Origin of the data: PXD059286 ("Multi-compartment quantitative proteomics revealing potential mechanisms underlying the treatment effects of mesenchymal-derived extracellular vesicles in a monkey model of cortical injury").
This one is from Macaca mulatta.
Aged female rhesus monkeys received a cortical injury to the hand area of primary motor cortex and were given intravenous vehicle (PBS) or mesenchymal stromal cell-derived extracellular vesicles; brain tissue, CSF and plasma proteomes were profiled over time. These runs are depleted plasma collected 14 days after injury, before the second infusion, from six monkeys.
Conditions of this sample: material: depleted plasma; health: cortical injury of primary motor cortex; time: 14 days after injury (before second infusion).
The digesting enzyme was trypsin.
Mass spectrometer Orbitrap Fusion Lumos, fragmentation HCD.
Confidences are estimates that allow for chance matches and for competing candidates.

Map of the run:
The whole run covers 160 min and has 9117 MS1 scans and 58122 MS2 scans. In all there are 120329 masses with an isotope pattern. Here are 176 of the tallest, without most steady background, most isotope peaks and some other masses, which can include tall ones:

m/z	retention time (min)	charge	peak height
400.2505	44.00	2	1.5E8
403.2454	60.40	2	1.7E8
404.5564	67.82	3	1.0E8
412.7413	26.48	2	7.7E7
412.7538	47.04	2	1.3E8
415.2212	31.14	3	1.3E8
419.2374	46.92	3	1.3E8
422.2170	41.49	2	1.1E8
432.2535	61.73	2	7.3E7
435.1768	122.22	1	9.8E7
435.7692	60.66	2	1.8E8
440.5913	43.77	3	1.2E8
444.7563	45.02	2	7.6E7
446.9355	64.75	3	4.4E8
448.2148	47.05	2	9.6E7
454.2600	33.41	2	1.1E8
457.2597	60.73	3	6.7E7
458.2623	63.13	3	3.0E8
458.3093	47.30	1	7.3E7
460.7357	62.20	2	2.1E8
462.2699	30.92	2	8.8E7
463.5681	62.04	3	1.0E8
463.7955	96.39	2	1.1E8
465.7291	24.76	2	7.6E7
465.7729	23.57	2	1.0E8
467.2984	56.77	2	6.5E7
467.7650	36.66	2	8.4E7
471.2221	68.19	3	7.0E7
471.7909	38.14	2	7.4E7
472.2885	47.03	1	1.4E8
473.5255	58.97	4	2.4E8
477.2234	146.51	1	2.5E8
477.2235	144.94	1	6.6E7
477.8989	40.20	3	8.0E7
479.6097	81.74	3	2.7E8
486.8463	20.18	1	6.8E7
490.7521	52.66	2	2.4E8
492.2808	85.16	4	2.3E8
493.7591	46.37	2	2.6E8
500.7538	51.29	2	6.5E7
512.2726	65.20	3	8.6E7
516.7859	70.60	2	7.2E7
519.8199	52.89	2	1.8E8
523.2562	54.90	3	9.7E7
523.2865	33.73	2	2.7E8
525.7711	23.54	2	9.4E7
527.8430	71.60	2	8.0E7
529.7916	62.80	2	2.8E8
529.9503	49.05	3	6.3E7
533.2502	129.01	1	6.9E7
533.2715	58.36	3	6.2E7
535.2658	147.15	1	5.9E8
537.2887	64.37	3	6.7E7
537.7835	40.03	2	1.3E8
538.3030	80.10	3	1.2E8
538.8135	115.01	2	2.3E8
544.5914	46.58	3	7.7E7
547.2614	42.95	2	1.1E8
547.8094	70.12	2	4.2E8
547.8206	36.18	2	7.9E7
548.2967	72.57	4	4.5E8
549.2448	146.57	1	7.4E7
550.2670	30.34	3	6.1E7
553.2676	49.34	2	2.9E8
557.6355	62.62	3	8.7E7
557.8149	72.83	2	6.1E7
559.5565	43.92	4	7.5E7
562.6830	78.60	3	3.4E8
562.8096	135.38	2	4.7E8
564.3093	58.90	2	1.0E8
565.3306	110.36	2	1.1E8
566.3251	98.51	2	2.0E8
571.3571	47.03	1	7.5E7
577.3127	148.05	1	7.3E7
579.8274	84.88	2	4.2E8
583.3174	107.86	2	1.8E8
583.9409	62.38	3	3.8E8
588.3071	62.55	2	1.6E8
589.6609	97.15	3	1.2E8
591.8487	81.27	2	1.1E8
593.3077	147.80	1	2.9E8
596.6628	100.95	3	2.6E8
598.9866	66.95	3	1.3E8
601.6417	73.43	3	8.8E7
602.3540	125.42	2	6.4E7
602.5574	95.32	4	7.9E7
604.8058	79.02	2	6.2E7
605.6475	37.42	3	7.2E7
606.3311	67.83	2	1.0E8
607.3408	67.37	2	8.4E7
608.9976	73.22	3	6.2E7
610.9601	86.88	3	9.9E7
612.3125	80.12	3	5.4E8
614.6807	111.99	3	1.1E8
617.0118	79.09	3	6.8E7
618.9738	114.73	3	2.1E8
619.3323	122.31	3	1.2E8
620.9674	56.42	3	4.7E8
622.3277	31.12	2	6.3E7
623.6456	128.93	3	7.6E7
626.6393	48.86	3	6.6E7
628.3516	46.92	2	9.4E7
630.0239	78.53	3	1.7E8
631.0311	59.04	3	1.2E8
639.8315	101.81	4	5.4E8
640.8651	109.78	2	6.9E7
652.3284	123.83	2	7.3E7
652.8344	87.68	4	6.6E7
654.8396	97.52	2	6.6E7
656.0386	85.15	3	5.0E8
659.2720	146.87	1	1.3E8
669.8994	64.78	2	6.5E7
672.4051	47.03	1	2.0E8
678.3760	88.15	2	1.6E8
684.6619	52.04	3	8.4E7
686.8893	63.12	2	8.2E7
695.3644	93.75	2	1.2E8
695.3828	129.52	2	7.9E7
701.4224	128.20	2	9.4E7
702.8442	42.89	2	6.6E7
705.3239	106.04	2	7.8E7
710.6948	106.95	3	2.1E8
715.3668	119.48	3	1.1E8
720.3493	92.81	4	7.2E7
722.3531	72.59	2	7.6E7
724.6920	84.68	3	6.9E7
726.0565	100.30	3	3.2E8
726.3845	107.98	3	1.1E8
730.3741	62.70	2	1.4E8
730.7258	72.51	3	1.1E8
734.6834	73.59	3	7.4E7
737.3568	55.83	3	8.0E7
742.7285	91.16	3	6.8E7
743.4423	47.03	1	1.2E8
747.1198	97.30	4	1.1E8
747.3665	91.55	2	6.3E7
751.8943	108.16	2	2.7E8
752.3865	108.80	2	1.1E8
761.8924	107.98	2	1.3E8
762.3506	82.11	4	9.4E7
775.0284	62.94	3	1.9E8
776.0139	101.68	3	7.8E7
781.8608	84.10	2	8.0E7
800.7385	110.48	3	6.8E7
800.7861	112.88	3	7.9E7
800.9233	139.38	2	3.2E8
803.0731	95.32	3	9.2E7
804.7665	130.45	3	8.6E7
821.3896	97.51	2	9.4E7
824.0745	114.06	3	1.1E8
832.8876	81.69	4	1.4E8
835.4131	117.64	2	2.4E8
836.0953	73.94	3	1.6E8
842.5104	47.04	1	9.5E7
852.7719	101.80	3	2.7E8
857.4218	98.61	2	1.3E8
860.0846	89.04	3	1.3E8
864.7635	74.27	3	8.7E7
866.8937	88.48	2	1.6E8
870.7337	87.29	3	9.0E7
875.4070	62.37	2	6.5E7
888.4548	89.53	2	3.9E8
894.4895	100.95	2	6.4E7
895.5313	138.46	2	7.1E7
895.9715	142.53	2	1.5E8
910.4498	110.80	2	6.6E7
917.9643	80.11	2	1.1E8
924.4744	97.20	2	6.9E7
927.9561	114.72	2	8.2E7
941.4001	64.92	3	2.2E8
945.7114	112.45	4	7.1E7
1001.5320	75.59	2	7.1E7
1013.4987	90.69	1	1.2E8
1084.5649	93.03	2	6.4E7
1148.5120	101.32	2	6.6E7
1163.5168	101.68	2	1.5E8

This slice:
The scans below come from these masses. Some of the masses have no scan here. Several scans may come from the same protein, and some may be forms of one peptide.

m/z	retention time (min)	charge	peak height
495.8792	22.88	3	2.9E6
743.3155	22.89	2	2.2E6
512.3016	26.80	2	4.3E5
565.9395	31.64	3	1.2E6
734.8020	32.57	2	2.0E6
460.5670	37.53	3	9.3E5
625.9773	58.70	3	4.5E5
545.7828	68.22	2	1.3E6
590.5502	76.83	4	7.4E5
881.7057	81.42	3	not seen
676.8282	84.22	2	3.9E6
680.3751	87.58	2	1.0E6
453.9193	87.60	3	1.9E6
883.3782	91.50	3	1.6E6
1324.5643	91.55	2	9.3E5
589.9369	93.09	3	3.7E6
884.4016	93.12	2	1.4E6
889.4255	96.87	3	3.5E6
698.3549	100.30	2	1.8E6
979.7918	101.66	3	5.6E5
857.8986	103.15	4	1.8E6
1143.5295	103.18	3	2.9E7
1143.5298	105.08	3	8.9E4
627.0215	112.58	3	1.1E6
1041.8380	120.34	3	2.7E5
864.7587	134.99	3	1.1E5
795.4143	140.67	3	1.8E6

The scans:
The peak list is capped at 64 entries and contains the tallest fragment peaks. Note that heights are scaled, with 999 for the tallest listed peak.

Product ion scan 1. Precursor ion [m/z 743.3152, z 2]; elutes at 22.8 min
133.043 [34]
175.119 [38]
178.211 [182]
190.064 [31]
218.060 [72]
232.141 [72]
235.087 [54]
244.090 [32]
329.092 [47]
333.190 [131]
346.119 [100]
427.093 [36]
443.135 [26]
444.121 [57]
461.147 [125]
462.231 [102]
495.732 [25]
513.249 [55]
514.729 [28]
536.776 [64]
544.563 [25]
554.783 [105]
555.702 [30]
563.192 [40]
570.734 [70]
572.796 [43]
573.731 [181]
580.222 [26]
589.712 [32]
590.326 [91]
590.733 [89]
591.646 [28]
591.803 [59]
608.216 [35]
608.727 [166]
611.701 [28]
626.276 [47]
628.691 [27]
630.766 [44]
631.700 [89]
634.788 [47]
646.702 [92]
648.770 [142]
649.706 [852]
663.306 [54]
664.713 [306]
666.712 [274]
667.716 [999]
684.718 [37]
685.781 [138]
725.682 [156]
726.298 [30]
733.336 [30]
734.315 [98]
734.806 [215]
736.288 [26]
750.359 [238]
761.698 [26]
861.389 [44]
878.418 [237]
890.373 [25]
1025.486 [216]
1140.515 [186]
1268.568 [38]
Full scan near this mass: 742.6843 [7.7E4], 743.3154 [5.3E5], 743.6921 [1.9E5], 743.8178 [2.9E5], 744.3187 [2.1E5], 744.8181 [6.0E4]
Likeliest peptide: C[+57.0215]GQDFQC[+57.0215]KETGR 99%
Identified fragments: 175.119 [y1 +R], 232.141 [y2 +G], 333.190 [y3 +T], 462.231 [y4 +E], 590.326 [y5 +K], 750.359 [y6 +C[+57.0215]], 878.418 [y7 +Q], 1025.486 [y8 +F], 513.249 [y8^2], 1140.515 [y9 +D], 1268.568 [y10 +Q], 634.788 [y10^2], 663.306 [y11^2 +G], 218.060 [b2 +C[+57.0215]G], 346.119 [b3 +Q], 461.147 [b4 +D], 608.216 [b5 +F], 733.336 [y6-NH3], 861.389 [y7-NH3], 626.276 [y10-NH3^2], 329.092 [b3-NH3], 443.135 [b4-H2O], 444.121 [b4-NH3], 133.043 [a1], 190.064 [a2], 580.222 [a5], 734.315 [parent-H2O^2], 734.806 [parent-NH3^2]

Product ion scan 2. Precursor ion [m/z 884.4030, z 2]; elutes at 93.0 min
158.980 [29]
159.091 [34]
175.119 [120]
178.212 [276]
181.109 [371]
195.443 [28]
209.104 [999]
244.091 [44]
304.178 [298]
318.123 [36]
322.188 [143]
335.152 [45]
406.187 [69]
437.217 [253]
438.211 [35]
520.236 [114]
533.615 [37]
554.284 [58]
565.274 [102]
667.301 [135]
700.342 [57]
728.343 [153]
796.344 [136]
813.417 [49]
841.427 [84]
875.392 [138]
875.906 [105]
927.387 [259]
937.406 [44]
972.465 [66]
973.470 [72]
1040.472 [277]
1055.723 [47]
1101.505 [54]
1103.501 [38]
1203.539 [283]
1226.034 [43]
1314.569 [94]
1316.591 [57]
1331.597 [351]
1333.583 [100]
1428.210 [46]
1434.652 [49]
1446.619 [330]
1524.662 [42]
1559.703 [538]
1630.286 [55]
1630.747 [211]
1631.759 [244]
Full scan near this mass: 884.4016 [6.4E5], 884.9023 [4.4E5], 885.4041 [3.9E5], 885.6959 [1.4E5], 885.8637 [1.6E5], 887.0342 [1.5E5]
Likeliest peptide: HALDQYLMEFNAC[+57.0215]R 99%
Identified fragments: 175.119 [y1 +R], 335.152 [y2 +C[+57.0215]], 406.187 [y3 +A], 520.236 [y4 +N], 667.301 [y5 +F], 796.344 [y6 +E], 927.387 [y7 +M], 1040.472 [y8 +L], 1203.539 [y9 +Y], 1331.597 [y10 +Q], 1446.619 [y11 +D], 1559.703 [y12 +L], 1630.747 [y13 +A], 209.104 [b2 +HA], 322.188 [b3 +L], 437.217 [b4 +D], 565.274 [b5 +Q], 728.343 [b6 +Y], 841.427 [b7 +L], 972.465 [b8 +M], 1101.505 [b9 +E], 318.123 [y2-NH3], 1314.569 [y10-NH3], 304.178 [b3-H2O], 181.109 [a2], 700.342 [a6], 875.392 [parent-H2O^2], 973.470 [b8+i], 1631.759 [y13+i]

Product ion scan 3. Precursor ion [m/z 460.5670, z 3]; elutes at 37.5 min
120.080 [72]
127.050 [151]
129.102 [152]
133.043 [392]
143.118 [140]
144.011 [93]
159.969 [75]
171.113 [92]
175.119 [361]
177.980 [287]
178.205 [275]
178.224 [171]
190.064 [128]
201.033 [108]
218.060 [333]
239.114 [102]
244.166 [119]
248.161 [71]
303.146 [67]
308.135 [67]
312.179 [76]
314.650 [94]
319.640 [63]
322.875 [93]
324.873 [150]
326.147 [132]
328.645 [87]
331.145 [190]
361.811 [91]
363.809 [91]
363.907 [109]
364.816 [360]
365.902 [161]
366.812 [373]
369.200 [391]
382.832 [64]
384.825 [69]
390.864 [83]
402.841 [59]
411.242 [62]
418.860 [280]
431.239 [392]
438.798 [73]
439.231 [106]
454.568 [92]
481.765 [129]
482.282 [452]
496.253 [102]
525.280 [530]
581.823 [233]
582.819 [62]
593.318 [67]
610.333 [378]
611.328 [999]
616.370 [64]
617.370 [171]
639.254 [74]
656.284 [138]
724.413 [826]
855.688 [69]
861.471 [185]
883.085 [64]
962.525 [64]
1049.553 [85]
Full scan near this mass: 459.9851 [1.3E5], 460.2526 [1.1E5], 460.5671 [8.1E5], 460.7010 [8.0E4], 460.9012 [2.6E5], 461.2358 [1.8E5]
Likeliest peptide: C[+57.0215]GLSTHIEIGHR 99%
Identified fragments: 175.119 [y1 +R], 312.179 [y2 +H], 369.200 [y3 +G], 482.282 [y4 +I], 611.328 [y5 +E], 724.413 [y6 +I], 861.471 [y7 +H], 431.239 [y7^2], 962.525 [y8 +T], 481.765 [y8^2], 1049.553 [y9 +S], 525.280 [y9^2], 581.823 [y10^2 +L], 610.333 [y11^2 +G], 218.060 [b2 +C[+57.0215]G], 331.145 [b3 +L], 656.284 [b6 +STH], 328.645 [b6^2], 593.318 [y5-H2O], 319.640 [b6-H2O^2], 133.043 [a1], 190.064 [a2], 303.146 [a3], 454.568 [parent-H2O^3], 143.118 [int. GL-CO], 171.113 [int. GL], 239.114 [int. TH], 308.135 [int. STH-H2O], 326.147 [int. STH], 439.231 [int. LSTH]

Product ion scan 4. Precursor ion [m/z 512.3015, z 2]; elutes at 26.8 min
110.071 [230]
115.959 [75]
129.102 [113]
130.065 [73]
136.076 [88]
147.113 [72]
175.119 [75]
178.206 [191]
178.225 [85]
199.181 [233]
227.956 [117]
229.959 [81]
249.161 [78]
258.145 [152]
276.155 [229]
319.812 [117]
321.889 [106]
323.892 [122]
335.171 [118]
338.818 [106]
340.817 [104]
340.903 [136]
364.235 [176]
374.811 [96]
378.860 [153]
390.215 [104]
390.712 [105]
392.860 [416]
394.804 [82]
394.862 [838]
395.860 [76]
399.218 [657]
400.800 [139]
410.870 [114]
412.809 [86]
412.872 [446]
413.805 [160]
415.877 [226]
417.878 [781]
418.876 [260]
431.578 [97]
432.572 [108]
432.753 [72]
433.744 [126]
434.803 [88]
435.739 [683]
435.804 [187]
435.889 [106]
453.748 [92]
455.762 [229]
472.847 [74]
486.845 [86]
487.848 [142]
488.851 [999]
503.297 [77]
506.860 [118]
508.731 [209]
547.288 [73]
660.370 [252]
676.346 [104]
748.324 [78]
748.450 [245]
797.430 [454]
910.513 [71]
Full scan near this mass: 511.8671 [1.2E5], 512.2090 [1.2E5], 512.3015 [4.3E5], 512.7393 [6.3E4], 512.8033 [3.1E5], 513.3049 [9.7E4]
Likeliest peptide: LLHIRDEK 99%
Identified fragments: 147.113 [y1 +K], 276.155 [y2 +E], 547.288 [y4 +RD], 660.370 [y5 +I], 797.430 [y6 +H], 399.218 [y6^2], 910.513 [y7 +L], 455.762 [y7^2], 364.235 [b3 +LLH], 748.450 [b6 +IRD], 129.102 [y1-H2O], 258.145 [y2-H2O], 390.215 [y6-H2O^2], 199.181 [a2], 503.297 [parent-H2O^2], 110.071 [imm(H)]

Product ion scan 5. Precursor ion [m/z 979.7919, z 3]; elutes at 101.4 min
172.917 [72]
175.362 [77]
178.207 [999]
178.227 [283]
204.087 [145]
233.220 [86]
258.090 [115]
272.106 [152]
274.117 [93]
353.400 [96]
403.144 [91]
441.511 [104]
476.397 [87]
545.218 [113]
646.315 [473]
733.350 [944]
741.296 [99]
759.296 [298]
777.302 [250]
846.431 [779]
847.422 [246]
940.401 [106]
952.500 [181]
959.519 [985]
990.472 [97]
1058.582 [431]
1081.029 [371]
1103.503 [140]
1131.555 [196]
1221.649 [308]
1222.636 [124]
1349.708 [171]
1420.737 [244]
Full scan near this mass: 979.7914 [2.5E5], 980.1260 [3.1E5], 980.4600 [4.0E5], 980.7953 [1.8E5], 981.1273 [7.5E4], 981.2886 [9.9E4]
Likeliest peptide: C[+39.9949]KSWMTPC[+57.0215]PEEKAQYVLISPEASSR 75%
Identified fragments: 646.315 [y6], 733.350 [y7 +S], 846.431 [y8 +I], 959.519 [y9 +L], 1058.582 [y10 +V], 1221.649 [y11 +Y], 1349.708 [y12 +Q], 1420.737 [y13 +A], 952.500 [y17^2], 1081.029 [y19^2 +PC[+57.0215]], 1131.555 [y20^2 +T], 272.106 [b2 +C[+39.9949]K], 545.218 [b4 +SW], 777.302 [b6 +MT], 940.401 [b15^2], 759.296 [b6-H2O], 258.090 [int. PC[+57.0215]], 274.117 [int. SW]

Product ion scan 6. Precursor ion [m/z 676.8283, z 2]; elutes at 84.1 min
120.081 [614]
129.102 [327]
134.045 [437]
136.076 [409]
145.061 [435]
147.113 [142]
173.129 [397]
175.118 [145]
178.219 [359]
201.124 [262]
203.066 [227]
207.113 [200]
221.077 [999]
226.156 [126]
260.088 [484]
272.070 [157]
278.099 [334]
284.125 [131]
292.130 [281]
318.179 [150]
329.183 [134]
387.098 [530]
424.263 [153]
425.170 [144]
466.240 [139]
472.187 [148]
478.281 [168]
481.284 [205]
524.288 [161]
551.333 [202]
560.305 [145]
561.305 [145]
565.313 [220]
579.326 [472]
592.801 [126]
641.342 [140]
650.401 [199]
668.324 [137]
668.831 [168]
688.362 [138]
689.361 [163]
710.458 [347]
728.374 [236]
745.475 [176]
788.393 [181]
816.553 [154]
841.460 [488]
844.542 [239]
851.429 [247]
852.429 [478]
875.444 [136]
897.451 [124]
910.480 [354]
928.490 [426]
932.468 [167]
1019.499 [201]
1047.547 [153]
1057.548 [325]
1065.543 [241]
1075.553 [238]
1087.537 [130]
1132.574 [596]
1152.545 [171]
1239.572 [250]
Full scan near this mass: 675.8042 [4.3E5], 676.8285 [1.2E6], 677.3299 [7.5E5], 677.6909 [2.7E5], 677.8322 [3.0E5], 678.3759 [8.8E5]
Likeliest peptide: LSGALHVYSFGSD 99%
Identified fragments: 134.045 [y1 +D], 221.077 [y2 +S], 278.099 [y3 +G], 425.170 [y4 +F], 1152.545 [y11], 1239.572 [y12 +S], 201.124 [b2 +LS], 329.183 [b4 +GA], 579.326 [b6 +LH], 841.460 [b8 +VY], 928.490 [b9 +S], 1075.553 [b10 +F], 1132.574 [b11 +G], 203.066 [y2-H2O], 260.088 [y3-H2O], 424.263 [b5-H2O], 910.480 [b9-H2O], 1057.548 [b10-H2O], 173.129 [a2], 551.333 [a6], 668.324 [parent-NH3^2], 145.061 [int. SG], 292.130 [int. SFG], 120.081 [imm(F)], 136.076 [imm(Y)], 668.831 [parent-NH3^2+i]

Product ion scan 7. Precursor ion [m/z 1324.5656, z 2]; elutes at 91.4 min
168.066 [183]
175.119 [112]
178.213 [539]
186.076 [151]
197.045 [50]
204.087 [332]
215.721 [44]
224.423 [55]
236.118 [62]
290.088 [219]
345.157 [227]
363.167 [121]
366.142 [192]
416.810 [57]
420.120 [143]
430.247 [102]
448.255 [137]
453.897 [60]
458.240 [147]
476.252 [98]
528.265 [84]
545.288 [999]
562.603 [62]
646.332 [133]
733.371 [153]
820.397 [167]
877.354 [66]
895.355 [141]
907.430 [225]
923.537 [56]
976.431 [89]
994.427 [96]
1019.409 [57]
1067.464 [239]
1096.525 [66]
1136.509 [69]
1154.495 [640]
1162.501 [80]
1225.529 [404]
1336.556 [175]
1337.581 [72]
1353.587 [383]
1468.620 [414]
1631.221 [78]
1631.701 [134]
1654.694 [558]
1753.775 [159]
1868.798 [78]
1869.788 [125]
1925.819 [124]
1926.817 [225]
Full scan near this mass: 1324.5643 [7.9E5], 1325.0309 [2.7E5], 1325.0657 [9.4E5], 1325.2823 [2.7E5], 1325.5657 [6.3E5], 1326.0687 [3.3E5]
Likeliest peptide: FGGTIC[+57.0215]SGDVWDQASC[+57.0215]SSSTPC[+57.0215]IR 99%
Identified fragments: 175.119 [y1 +R], 545.288 [y4 +PC[+57.0215]I], 646.332 [y5 +T], 733.371 [y6 +S], 820.397 [y7 +S], 907.430 [y8 +S], 1067.464 [y9 +C[+57.0215]], 1154.495 [y10 +S], 1225.529 [y11 +A], 1353.587 [y12 +Q], 1468.620 [y13 +D], 1654.694 [y14 +W], 1753.775 [y15 +V], 1868.798 [y16 +D], 1925.819 [y17 +G], 363.167 [b4], 476.252 [b5 +I], 895.355 [b9], 994.427 [b10 +V], 528.265 [y4-NH3], 1336.556 [y12-NH3], 345.157 [b4-H2O], 458.240 [b5-H2O], 877.354 [b9-H2O], 976.431 [b10-H2O], 1162.501 [b11-H2O], 448.255 [a5], 420.120 [int. C[+57.0215]SGD], 1869.788 [y16+i], 1926.817 [y17+i]

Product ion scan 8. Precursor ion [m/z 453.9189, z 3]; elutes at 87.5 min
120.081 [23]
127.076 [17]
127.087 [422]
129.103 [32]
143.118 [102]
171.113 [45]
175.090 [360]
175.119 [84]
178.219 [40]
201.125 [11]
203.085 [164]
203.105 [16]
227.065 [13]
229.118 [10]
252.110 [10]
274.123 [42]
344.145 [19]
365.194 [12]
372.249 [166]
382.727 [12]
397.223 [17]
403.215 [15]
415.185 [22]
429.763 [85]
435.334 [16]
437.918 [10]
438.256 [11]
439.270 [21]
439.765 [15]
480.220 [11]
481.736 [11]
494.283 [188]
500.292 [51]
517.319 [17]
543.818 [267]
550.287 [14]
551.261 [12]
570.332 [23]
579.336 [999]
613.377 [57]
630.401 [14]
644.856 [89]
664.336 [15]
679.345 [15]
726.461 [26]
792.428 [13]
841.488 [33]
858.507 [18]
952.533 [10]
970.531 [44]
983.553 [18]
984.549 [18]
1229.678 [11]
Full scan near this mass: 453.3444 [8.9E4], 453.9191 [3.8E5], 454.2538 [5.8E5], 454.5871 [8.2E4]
Likeliest peptide: AMAVEDIISRVR 99%
Identified fragments: 175.119 [y1 +R], 517.319 [y4 +SRV], 630.401 [y5 +I], 372.249 [y6^2 +I], 858.507 [y7 +D], 429.763 [y7^2], 494.283 [y8^2 +E], 543.818 [y9^2 +V], 579.336 [y10^2 +A], 644.856 [y11^2 +M], 203.085 [b2 +AM], 274.123 [b3 +A], 500.292 [y4-NH3], 613.377 [y5-NH3], 726.461 [y6-NH3], 841.488 [y7-NH3], 970.531 [y8-NH3], 570.332 [y10-H2O^2], 175.090 [a2], 143.118 [int. AV-CO], 171.113 [int. AV], 201.125 [int. IS], 229.118 [int. VE], 344.145 [int. VED], 415.185 [int. AVED]

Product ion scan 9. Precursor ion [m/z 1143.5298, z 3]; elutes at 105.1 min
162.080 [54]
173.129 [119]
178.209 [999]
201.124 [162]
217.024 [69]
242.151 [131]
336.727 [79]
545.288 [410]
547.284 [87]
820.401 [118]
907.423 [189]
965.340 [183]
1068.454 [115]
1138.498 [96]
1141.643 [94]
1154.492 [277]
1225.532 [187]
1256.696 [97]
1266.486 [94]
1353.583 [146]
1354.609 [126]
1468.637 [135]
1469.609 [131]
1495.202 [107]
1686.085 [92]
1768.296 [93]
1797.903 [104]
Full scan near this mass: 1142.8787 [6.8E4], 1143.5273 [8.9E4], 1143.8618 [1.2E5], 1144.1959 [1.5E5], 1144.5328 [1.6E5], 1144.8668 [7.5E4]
Relative to scan 7, the neutral mass is about 780.45 Da heavier. Shared peaks include that scan's y4, y7, y8, y10, y11, y12 and y13. Shifted by that mass: that scan's b5 to 1256.696 (b12 here).
Likeliest peptide: SLLQPNKFGGTIC[+57.0215]SGDVWDQASC[+57.0215]SSSTPC[+57.0215]IR 90%
Identified fragments: 545.288 [y4], 820.401 [y7 +SST], 907.423 [y8 +S], 1154.492 [y10 +SC[+57.0215]], 1225.532 [y11 +A], 1353.583 [y12 +Q], 1468.637 [y13 +D], 201.124 [b2 +SL], 1256.696 [b12], 173.129 [a2], 242.151 [int. LQ]

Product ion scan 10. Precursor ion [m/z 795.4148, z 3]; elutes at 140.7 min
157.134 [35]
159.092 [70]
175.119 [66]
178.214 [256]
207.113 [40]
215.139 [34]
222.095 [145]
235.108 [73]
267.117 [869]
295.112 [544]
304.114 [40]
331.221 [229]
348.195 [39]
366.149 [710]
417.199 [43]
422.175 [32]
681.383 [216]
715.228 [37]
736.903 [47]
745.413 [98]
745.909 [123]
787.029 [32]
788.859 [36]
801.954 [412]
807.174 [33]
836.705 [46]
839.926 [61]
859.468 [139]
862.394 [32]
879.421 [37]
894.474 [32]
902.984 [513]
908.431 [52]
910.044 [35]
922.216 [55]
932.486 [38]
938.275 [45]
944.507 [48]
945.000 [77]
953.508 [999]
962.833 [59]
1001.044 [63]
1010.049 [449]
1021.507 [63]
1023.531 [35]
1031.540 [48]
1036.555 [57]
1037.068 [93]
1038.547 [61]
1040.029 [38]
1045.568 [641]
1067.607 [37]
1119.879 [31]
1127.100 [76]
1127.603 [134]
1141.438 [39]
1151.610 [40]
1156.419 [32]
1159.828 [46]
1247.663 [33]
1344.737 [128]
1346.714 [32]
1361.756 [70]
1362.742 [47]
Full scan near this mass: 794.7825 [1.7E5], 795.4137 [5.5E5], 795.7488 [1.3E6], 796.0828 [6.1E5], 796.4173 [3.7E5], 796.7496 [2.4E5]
Likeliest peptide: MYALTSDLQPLLLSTFSGDRR 99%
Identified fragments: 175.119 [y1 +R], 331.221 [y2 +R], 1151.610 [y10], 1361.756 [y12 +PL], 681.383 [y12^2], 745.413 [y13^2 +Q], 801.954 [y14^2 +L], 859.468 [y15^2 +D], 902.984 [y16^2 +S], 953.508 [y17^2 +T], 1010.049 [y18^2 +L], 1045.568 [y19^2 +A], 1127.100 [y20^2 +Y], 295.112 [b2 +MY], 366.149 [b3 +A], 1346.714 [b12], 908.431 [y8-NH3], 1021.507 [y9-NH3], 1344.737 [y12-NH3], 736.903 [y13-NH3^2], 894.474 [y16-NH3^2], 944.507 [y17-H2O^2], 945.000 [y17-NH3^2], 1001.044 [y18-H2O^2], 1036.555 [y19-H2O^2], 267.117 [a2], 207.113 [int. YA-CO], 215.139 [int. LT], 235.108 [int. YA], 304.114 [int. TSD], 348.195 [int. YAL], 417.199 [int. LTSD], 745.909 [y13^2+i], 1127.603 [y20^2+i]

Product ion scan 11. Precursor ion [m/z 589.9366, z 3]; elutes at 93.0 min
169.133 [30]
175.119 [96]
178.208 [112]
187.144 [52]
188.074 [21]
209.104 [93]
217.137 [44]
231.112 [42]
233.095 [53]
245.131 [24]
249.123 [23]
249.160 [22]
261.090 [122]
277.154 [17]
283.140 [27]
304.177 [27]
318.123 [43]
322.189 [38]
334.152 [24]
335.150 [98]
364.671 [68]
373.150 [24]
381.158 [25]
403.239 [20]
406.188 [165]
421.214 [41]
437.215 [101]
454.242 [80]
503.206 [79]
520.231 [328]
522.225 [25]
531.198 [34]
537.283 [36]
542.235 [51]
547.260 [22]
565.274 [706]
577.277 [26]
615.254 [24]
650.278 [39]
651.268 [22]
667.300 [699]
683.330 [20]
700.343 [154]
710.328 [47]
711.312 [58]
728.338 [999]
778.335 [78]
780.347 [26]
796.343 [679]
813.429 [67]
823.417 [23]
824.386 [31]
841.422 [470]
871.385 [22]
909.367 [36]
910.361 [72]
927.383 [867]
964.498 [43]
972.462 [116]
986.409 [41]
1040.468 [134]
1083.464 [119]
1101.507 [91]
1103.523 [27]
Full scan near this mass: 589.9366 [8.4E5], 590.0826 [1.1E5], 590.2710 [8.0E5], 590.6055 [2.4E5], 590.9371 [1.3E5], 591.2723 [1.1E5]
The same neutral mass as scan 2, at another charge and at about the same time. Recurring here: that scan's y1, y2, y3, y4, y5, y6, y7 and y8.
Likeliest peptide: HALDQYLMEFNAC[+57.0215]R 99%
Identified fragments: 175.119 [y1 +R], 335.150 [y2 +C[+57.0215]], 406.188 [y3 +A], 520.231 [y4 +N], 667.300 [y5 +F], 334.152 [y5^2], 796.343 [y6 +E], 927.383 [y7 +M], 1040.468 [y8 +L], 780.347 [y12^2], 209.104 [b2 +HA], 322.189 [b3 +L], 437.215 [b4 +D], 565.274 [b5 +Q], 283.140 [b5^2], 728.338 [b6 +Y], 364.671 [b6^2], 841.422 [b7 +L], 421.214 [b7^2], 972.462 [b8 +M], 1101.507 [b9 +E], 318.123 [y2-NH3], 503.206 [y4-NH3], 650.278 [y5-NH3], 778.335 [y6-H2O], 909.367 [y7-H2O], 910.361 [y7-NH3], 304.177 [b3-H2O], 547.260 [b5-H2O], 710.328 [b6-H2O], 711.312 [b6-NH3], 823.417 [b7-H2O], 537.283 [a5], 700.343 [a6], 813.429 [a7], 217.137 [int. LM-CO], 233.095 [int. ME-CO], 245.131 [int. LM], 249.160 [int. YL-CO], 261.090 [int. ME], 277.154 [int. YL]

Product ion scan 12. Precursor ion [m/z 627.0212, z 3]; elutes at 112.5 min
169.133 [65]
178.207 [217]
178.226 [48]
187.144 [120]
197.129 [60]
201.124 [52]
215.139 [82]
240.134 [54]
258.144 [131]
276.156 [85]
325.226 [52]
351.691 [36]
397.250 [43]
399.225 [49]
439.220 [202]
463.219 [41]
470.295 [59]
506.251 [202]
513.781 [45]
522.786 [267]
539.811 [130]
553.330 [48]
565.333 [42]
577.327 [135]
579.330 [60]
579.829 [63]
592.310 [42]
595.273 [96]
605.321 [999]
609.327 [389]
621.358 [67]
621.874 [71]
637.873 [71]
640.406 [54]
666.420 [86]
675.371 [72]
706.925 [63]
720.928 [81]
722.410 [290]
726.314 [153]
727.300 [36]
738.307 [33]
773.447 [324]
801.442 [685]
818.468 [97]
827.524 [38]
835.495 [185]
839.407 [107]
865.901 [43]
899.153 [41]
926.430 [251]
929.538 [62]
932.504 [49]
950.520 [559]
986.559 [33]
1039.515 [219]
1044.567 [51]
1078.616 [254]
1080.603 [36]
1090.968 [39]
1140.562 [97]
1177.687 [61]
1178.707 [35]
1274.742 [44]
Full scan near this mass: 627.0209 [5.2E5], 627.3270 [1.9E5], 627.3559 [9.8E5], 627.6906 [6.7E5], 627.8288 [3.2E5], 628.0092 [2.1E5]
Likeliest peptide: RWYVPVKDLLGIYEK 99%
Identified fragments: 276.156 [y2 +EK], 439.220 [y3 +Y], 609.327 [y5 +GI], 722.410 [y6 +L], 835.495 [y7 +L], 950.520 [y8 +D], 1078.616 [y9 +K], 539.811 [y9^2], 1177.687 [y10 +V], 1274.742 [y11 +P], 637.873 [y11^2], 506.251 [b3 +RWY], 605.321 [b4 +V], 351.691 [b5^2 +P], 801.442 [b6 +V], 929.538 [b7 +K], 1044.567 [b8 +D], 522.786 [b8^2], 579.330 [b9^2 +L], 720.928 [b12^2 +LGI], 258.144 [y2-H2O], 818.468 [y7-NH3], 932.504 [y8-H2O], 513.781 [b8-H2O^2], 577.327 [a4], 773.447 [a6], 169.133 [int. VP-CO], 197.129 [int. VP], 325.226 [int. PVK], 399.225 [int. DLLG], 463.219 [int. GIYE], 470.295 [int. KDLL], 666.420 [int. PVKDLL], 579.829 [b9^2+i]

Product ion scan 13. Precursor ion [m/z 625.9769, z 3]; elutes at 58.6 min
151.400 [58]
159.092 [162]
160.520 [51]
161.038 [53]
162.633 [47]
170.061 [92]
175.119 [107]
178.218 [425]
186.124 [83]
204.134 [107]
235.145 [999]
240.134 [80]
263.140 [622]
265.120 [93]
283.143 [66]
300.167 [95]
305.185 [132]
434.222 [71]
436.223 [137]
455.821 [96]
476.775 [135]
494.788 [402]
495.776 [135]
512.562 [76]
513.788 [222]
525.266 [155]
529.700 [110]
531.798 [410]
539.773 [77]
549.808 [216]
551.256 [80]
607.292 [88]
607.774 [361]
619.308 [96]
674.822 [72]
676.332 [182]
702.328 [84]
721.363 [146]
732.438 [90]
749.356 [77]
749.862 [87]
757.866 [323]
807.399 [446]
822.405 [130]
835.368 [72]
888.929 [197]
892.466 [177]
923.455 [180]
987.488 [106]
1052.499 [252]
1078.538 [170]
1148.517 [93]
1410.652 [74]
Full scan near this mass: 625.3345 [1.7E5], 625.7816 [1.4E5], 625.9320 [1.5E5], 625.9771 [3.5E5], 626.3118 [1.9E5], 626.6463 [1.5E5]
Likeliest peptide: VYVYNGKETTLGDMTGK 99%
Identified fragments: 204.134 [y2 +GK], 305.185 [y3 +T], 436.223 [y4 +M], 551.256 [y5 +D], 721.363 [y7 +LG], 822.405 [y8 +T], 923.455 [y9 +T], 1052.499 [y10 +E], 619.308 [y12^2 +GK], 676.332 [y13^2 +N], 757.866 [y14^2 +Y], 807.399 [y15^2 +V], 888.929 [y16^2 +Y], 263.140 [b2 +VY], 525.266 [b4 +VY], 186.124 [y2-H2O], 749.356 [y14-NH3^2], 235.145 [a2], 300.167 [int. NGK], 749.862 [y14-NH3^2+i]

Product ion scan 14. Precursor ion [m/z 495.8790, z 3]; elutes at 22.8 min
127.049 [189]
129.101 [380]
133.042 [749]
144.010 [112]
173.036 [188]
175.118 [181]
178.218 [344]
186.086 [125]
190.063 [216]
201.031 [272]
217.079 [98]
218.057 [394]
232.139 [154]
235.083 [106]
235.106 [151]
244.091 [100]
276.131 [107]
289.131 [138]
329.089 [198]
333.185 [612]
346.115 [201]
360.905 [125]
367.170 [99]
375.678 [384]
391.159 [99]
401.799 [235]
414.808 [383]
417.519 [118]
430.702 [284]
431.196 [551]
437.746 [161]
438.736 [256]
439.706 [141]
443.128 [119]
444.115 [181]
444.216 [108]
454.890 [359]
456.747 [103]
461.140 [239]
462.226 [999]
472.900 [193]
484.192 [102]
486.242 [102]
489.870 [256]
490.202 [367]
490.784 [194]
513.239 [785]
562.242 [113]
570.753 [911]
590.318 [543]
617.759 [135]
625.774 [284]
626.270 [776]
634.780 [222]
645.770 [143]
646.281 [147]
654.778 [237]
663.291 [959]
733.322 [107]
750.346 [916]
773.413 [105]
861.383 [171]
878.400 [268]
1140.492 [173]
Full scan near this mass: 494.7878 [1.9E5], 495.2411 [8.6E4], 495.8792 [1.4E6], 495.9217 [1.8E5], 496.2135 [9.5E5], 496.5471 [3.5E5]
The same neutral mass as scan 1, in a different charge state and at about the same time. Shared peaks include scan 1's y4, y5, y6, y7, y8^2, y9, y10^2 and y11^2.
Likeliest peptide: C[+57.0215]GQDFQC[+57.0215]KETGR 99%
Identified fragments: 175.118 [y1 +R], 232.139 [y2 +G], 333.185 [y3 +T], 462.226 [y4 +E], 590.318 [y5 +K], 750.346 [y6 +C[+57.0215]], 375.678 [y6^2], 878.400 [y7 +Q], 439.706 [y7^2], 513.239 [y8^2 +F], 1140.492 [y9 +D], 570.753 [y9^2], 634.780 [y10^2 +Q], 663.291 [y11^2 +G], 218.057 [b2 +C[+57.0215]G], 346.115 [b3 +Q], 461.140 [b4 +D], 444.216 [y4-H2O], 733.322 [y6-NH3], 367.170 [y6-NH3^2], 861.383 [y7-NH3], 430.702 [y7-H2O^2], 431.196 [y7-NH3^2], 562.242 [y9-NH3^2], 625.774 [y10-H2O^2], 626.270 [y10-NH3^2], 654.778 [y11-NH3^2], 329.089 [b3-NH3], 443.128 [b4-H2O], 444.115 [b4-NH3], 133.042 [a1], 190.063 [a2], 489.870 [parent-H2O^3], 490.202 [parent-NH3^3], 186.086 [int. GQ], 244.091 [int. QD], 276.131 [int. FQ], 289.131 [int. C[+57.0215]K], 391.159 [int. QDF]

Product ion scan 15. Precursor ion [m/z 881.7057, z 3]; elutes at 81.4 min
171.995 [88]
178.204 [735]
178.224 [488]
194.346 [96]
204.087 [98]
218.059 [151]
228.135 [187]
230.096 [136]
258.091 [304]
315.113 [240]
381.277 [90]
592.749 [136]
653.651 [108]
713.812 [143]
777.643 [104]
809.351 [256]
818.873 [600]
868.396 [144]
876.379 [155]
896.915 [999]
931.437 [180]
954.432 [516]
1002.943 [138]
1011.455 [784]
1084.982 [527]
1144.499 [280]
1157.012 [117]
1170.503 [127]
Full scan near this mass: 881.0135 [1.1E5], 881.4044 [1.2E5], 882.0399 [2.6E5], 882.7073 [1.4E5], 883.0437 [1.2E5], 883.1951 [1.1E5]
Likeliest peptide: C[+57.0215]GPC[+57.0215]FNN[+0.9840]GVPILEGTSC[+57.0215]RC[+57.0215]QC[+57.0215]R 90%
Identified fragments: 592.749 [y9^2], 713.812 [y11^2 +LE], 818.873 [y13^2 +PI], 868.396 [y14^2 +V], 896.915 [y15^2 +G], 954.432 [y16^2 +N[+0.9840]], 1011.455 [y17^2 +N], 1084.982 [y18^2 +F], 809.351 [y20^3 +PC[+57.0215]], 218.059 [b2 +C[+57.0215]G], 315.113 [b3 +P], 1002.943 [y17-NH3^2], 230.096 [int. PC[+57.0215]-CO], 258.091 [int. PC[+57.0215]]

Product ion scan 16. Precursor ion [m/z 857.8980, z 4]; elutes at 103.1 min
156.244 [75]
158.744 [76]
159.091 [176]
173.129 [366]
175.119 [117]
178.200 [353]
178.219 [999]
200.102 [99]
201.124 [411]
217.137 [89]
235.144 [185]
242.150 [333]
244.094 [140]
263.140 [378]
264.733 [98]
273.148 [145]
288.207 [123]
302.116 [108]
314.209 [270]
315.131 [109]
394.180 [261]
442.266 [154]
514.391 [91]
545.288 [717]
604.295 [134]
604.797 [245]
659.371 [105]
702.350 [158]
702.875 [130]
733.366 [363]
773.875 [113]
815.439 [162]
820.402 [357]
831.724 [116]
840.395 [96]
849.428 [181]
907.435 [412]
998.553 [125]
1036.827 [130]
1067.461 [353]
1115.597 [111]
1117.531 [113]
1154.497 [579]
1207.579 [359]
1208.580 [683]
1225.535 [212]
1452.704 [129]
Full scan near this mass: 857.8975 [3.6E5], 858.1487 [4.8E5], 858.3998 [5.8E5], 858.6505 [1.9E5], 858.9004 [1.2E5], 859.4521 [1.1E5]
The same neutral mass as scan 9, in a different charge state, but 2 min earlier. Recurring here: that scan's b2, y4, y7, y8, y10 and y11.
Likeliest peptide: SLLQPNKFGGTIC[+57.0215]SGDVWDQASC[+57.0215]SSSTPC[+57.0215]IR 90%
Identified fragments: 175.119 [y1 +R], 288.207 [y2 +I], 545.288 [y4 +PC[+57.0215]], 273.148 [y4^2], 733.366 [y6 +ST], 820.402 [y7 +S], 907.435 [y8 +S], 1067.461 [y9 +C[+57.0215]], 1154.497 [y10 +S], 1225.535 [y11 +A], 201.124 [b2 +SL], 314.209 [b3 +L], 442.266 [b4 +Q], 173.129 [a2], 200.102 [int. QA], 242.150 [int. LQ], 244.094 [int. DQ], 302.116 [int. WD], 315.131 [int. DQA], 159.091 [imm(W)]

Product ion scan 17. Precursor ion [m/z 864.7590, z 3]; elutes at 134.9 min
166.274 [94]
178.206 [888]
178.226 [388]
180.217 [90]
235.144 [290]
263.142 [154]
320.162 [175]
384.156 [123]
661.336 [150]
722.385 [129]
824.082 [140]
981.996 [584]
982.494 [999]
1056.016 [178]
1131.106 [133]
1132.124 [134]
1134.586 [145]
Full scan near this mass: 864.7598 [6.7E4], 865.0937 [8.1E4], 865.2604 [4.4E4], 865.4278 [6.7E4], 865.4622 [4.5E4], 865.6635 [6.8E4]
Likeliest peptide: VYGYFPPNSQSWFTIVGDKAMGK 60%
Identified fragments: 981.996 [y18^2], 263.142 [b2 +VY], 320.162 [b3 +G], 235.144 [a2], 384.156 [int. YGY], 982.494 [y18^2+i]

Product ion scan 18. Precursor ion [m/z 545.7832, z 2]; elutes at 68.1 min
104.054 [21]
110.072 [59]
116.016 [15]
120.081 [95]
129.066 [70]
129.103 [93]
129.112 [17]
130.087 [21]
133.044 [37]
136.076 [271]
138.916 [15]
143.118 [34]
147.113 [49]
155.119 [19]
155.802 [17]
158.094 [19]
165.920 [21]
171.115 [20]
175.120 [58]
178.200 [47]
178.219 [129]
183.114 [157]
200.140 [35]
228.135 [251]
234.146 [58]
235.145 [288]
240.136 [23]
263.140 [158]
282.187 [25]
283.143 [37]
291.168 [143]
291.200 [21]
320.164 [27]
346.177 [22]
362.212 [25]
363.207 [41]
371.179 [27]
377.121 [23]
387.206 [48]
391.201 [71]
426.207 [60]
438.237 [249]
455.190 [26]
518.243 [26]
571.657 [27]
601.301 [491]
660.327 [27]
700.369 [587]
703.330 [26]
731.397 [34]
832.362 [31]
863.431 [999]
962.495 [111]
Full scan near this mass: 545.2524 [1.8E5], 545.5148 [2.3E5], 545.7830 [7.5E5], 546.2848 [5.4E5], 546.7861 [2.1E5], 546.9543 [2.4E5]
Likeliest peptide: GAVYVYFGSK 99%
Identified fragments: 147.113 [y1 +K], 234.146 [y2 +S], 291.168 [y3 +G], 438.237 [y4 +F], 601.301 [y5 +Y], 700.369 [y6 +V], 863.431 [y7 +Y], 962.495 [y8 +V], 129.066 [b2 +GA], 228.135 [b3 +V], 391.201 [b4 +Y], 129.103 [y1-H2O], 130.087 [y1-NH3], 200.140 [a3], 363.207 [a4], 143.118 [int. AV-CO], 171.115 [int. AV], 235.145 [int. VY-CO], 263.140 [int. VY], 426.207 [int. YVY], 120.081 [imm(F)], 136.076 [imm(Y)]

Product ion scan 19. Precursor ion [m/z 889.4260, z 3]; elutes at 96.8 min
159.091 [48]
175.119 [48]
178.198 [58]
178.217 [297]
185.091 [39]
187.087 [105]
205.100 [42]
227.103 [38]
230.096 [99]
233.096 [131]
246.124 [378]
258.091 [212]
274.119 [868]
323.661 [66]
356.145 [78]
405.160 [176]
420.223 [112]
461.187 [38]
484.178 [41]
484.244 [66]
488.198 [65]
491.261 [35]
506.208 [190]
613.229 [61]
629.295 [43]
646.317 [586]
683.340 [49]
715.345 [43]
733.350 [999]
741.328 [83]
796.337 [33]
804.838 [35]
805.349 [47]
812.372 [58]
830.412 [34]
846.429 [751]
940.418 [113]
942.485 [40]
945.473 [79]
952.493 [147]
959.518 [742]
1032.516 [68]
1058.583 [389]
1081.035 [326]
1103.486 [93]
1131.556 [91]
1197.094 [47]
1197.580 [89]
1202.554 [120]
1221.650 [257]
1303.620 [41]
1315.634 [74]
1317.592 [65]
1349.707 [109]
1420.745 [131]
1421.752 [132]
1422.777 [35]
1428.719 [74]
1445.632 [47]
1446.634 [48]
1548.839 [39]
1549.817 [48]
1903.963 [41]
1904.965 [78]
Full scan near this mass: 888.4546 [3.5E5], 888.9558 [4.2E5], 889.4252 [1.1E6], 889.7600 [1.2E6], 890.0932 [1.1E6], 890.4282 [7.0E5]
Likeliest peptide: SWMTPC[+57.0215]PEEKAQYVLISPEASSR 99%
Identified fragments: 175.119 [y1 +R], 420.223 [y4 +ASS], 646.317 [y6 +PE], 323.661 [y6^2], 733.350 [y7 +S], 846.429 [y8 +I], 959.518 [y9 +L], 1058.583 [y10 +V], 1221.650 [y11 +Y], 1349.707 [y12 +Q], 1420.745 [y13 +A], 1548.839 [y14 +K], 1903.963 [y17 +PEE], 952.493 [y17^2], 1032.516 [y18^2 +C[+57.0215]], 1081.035 [y19^2 +P], 1131.556 [y20^2 +T], 274.119 [b2 +SW], 405.160 [b3 +M], 506.208 [b4 +T], 1445.632 [b12], 804.838 [b13^2 +Y], 629.295 [y6-NH3], 715.345 [y7-H2O], 942.485 [y9-NH3], 488.198 [b4-H2O], 796.337 [b13-NH3^2], 246.124 [a2], 185.091 [int. SP], 205.100 [int. MT-CO], 227.103 [int. PE], 230.096 [int. PC[+57.0215]-CO], 233.096 [int. MT], 258.091 [int. PC[+57.0215]], 356.145 [int. PEE], 484.244 [int. PEEK], 491.261 [int. KAQY], 613.229 [int. PC[+57.0215]PEE], 683.340 [int. PEEKAQ], 741.328 [int. PC[+57.0215]PEEK], 159.091 [imm(W)], 1421.752 [y13+i], 1446.634 [b12+i], 1904.965 [y17+i]

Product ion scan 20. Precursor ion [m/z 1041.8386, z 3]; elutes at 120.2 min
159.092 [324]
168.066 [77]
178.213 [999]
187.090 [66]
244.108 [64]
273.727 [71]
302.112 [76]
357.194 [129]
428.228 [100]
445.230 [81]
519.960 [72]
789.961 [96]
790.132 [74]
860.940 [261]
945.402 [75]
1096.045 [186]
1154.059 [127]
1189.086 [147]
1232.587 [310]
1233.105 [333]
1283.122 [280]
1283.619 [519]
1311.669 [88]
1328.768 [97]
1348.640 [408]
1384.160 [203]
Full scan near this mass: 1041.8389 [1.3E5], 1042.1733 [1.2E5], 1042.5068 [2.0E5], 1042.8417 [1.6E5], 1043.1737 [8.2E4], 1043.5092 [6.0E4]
Likeliest peptide: LGWAMTSADLNQDGYGDLVVGAPGYSRPGR 90%
Identified fragments: 445.230 [y8^2], 860.940 [y17^2], 1096.045 [y21^2], 1189.086 [y23^2 +AD], 1232.587 [y24^2 +S], 1283.122 [y25^2 +T], 1348.640 [y26^2 +M], 1384.160 [y27^2 +A], 357.194 [b3 +LGW], 428.228 [b4 +A], 244.108 [int. GW], 159.092 [imm(W)], 1283.619 [y25^2+i]

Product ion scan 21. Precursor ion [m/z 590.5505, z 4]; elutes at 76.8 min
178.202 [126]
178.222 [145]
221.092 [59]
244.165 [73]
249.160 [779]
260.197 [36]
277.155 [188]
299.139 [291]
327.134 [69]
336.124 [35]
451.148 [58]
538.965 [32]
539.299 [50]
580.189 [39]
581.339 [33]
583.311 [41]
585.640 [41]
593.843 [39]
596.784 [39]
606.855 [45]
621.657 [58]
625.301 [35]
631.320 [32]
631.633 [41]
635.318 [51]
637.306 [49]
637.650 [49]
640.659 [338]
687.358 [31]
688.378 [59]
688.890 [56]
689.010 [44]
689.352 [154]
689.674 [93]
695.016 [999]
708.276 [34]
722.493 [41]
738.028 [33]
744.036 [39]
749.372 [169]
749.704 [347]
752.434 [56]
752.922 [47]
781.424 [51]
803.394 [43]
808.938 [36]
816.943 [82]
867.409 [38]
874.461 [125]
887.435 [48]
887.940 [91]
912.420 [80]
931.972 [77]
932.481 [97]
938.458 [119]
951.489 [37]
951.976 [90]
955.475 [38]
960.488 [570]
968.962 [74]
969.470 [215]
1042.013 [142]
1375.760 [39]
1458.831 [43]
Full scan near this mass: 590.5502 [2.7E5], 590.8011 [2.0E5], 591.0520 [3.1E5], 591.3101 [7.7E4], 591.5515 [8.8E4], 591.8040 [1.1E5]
Likeliest peptide: LYYGDDEKYFRKPYNFLK 99%
Identified fragments: 260.197 [y2 +LK], 781.424 [y6], 606.855 [y9^2 +FRK], 1375.760 [y10 +Y], 688.378 [y10^2], 752.434 [y11^2 +K], 816.943 [y12^2 +E], 874.461 [y13^2 +D], 583.311 [y13^3], 931.972 [y14^2 +D], 621.657 [y14^3], 960.488 [y15^2 +G], 640.659 [y15^3], 1042.013 [y16^2 +Y], 695.016 [y16^3], 749.372 [y17^3 +Y], 277.155 [b2 +LY], 951.489 [y15-H2O^2], 951.976 [y15-NH3^2], 249.160 [a2], 221.092 [int. YG], 299.139 [int. YY-CO], 327.134 [int. YY], 451.148 [int. YGDD], 635.318 [int. PYNFL], 749.704 [y17^3+i], 932.481 [y14^2+i]

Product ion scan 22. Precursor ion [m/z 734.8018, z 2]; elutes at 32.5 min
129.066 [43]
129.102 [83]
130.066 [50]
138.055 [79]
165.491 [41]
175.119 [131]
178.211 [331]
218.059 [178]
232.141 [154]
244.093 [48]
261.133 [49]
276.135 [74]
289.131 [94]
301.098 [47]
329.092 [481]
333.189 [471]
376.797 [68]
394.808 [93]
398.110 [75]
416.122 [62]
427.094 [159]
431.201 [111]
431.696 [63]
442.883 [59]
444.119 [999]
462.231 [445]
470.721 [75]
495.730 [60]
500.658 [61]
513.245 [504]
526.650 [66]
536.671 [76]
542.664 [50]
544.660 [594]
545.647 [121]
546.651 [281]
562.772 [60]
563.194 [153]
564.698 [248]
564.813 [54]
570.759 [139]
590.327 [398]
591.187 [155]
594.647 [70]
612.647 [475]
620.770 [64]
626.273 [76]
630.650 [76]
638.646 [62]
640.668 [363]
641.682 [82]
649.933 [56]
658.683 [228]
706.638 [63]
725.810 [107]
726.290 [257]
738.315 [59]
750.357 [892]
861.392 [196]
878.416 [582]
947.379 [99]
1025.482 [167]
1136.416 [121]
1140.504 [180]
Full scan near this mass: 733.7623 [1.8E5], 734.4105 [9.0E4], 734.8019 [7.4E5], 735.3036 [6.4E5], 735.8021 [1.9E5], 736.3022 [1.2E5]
Relative to scan 14, the neutral mass is about 17.03 Da lighter. The peaks in common include scan 14's y3, y4, y5, y6, y7, y8^2, y9 and y9^2. Moved by the same mass, divided by the ion's charge: scan 14's b3 to 329.092, b4 to 444.119, y10^2 to 626.273.
Likeliest peptide: C[+57.0215]GQ[-17.0265]DFQC[+57.0215]KETGR 90%
Identified fragments: 175.119 [y1 +R], 232.141 [y2 +G], 333.189 [y3 +T], 462.231 [y4 +E], 590.327 [y5 +K], 750.357 [y6 +C[+57.0215]], 878.416 [y7 +Q], 1025.482 [y8 +F], 513.245 [y8^2], 1140.504 [y9 +D], 570.759 [y9^2], 626.273 [y10^2 +Q[-17.0265]], 218.059 [b2 +C[+57.0215]G], 329.092 [b3 +Q[-17.0265]], 444.119 [b4 +D], 591.187 [b5 +F], 1136.416 [b9], 861.392 [y7-NH3], 431.201 [y7-NH3^2], 427.094 [b4-NH3], 301.098 [a3], 416.122 [a4], 563.194 [a5], 726.290 [parent-NH3^2], 276.135 [int. FQ], 289.131 [int. C[+57.0215]K]

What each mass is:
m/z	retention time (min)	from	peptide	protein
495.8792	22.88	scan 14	C[+57.0215]GQDFQC[+57.0215]KETGR	C8A
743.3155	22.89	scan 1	C[+57.0215]GQDFQC[+57.0215]KETGR	C8A
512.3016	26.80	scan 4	LLHIRDEK	GPLD1
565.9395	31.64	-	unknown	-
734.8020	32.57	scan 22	C[+57.0215]GQ[-17.0265]DFQC[+57.0215]KETGR	C8A
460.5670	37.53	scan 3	C[+57.0215]GLSTHIEIGHR	GPLD1
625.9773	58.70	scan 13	VYVYNGKETTLGDMTGK	GPLD1
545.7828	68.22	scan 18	GAVYVYFGSK	GPLD1
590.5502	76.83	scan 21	LYYGDDEKYFRKPYNFLK	C8A
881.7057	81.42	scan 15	C[+57.0215]GPC[+57.0215]FNN[+0.9840]GVPILEGTSC[+57.0215]RC[+57.0215]QC[+57.0215]R	C8A
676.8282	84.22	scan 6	LSGALHVYSFGSD	GPLD1
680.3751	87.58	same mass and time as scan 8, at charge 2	AMAVEDIISRVR	C8A
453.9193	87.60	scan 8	AMAVEDIISRVR	C8A
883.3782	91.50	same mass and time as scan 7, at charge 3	FGGTIC[+57.0215]SGDVWDQASC[+57.0215]SSSTPC[+57.0215]IR	C8A
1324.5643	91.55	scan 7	FGGTIC[+57.0215]SGDVWDQASC[+57.0215]SSSTPC[+57.0215]IR	C8A
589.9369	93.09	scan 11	HALDQYLMEFNAC[+57.0215]R	C8A
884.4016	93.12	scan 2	HALDQYLMEFNAC[+57.0215]R	C8A
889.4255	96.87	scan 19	SWMTPC[+57.0215]PEEKAQYVLISPEASSR	GPLD1
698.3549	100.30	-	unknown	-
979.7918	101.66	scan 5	C[+39.9949]KSWMTPC[+57.0215]PEEKAQYVLISPEASSR (uncertain)	GPLD1, if the peptide is right
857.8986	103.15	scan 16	SLLQPNKFGGTIC[+57.0215]SGDVWDQASC[+57.0215]SSSTPC[+57.0215]IR	C8A
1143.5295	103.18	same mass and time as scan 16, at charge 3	SLLQPNKFGGTIC[+57.0215]SGDVWDQASC[+57.0215]SSSTPC[+57.0215]IR	C8A
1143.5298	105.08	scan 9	SLLQPNKFGGTIC[+57.0215]SGDVWDQASC[+57.0215]SSSTPC[+57.0215]IR	C8A
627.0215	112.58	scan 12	RWYVPVKDLLGIYEK	GPLD1
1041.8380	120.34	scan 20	LGWAMTSADLNQDGYGDLVVGAPGYSRPGR	GPLD1
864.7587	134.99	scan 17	VYGYFPPNSQSWFTIVGDKAMGK (uncertain)	GPLD1, if the peptide is right
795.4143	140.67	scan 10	MYALTSDLQPLLLSTFSGDRR	a variant or close relative of GPLD1

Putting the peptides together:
- Scans 1, 2, 7, 8, 9, 11, 14, 15, 16, 21 and 22: 7 peptides of Complement C8 alpha chain (C8A, F6U5Q9). These scans cover residues 62-92, 96-107, 197-214, 413-424 and 485-520 of its 584 residues.
- Scans 3, 4, 6, 10, 12, 13, 18, 19 and 20: 9 peptides of Phosphatidylinositol-glycan-specific phospholipase D (GPLD1, F7H5Q6) or of its close relatives. Scans 5 and 17 may belong here too.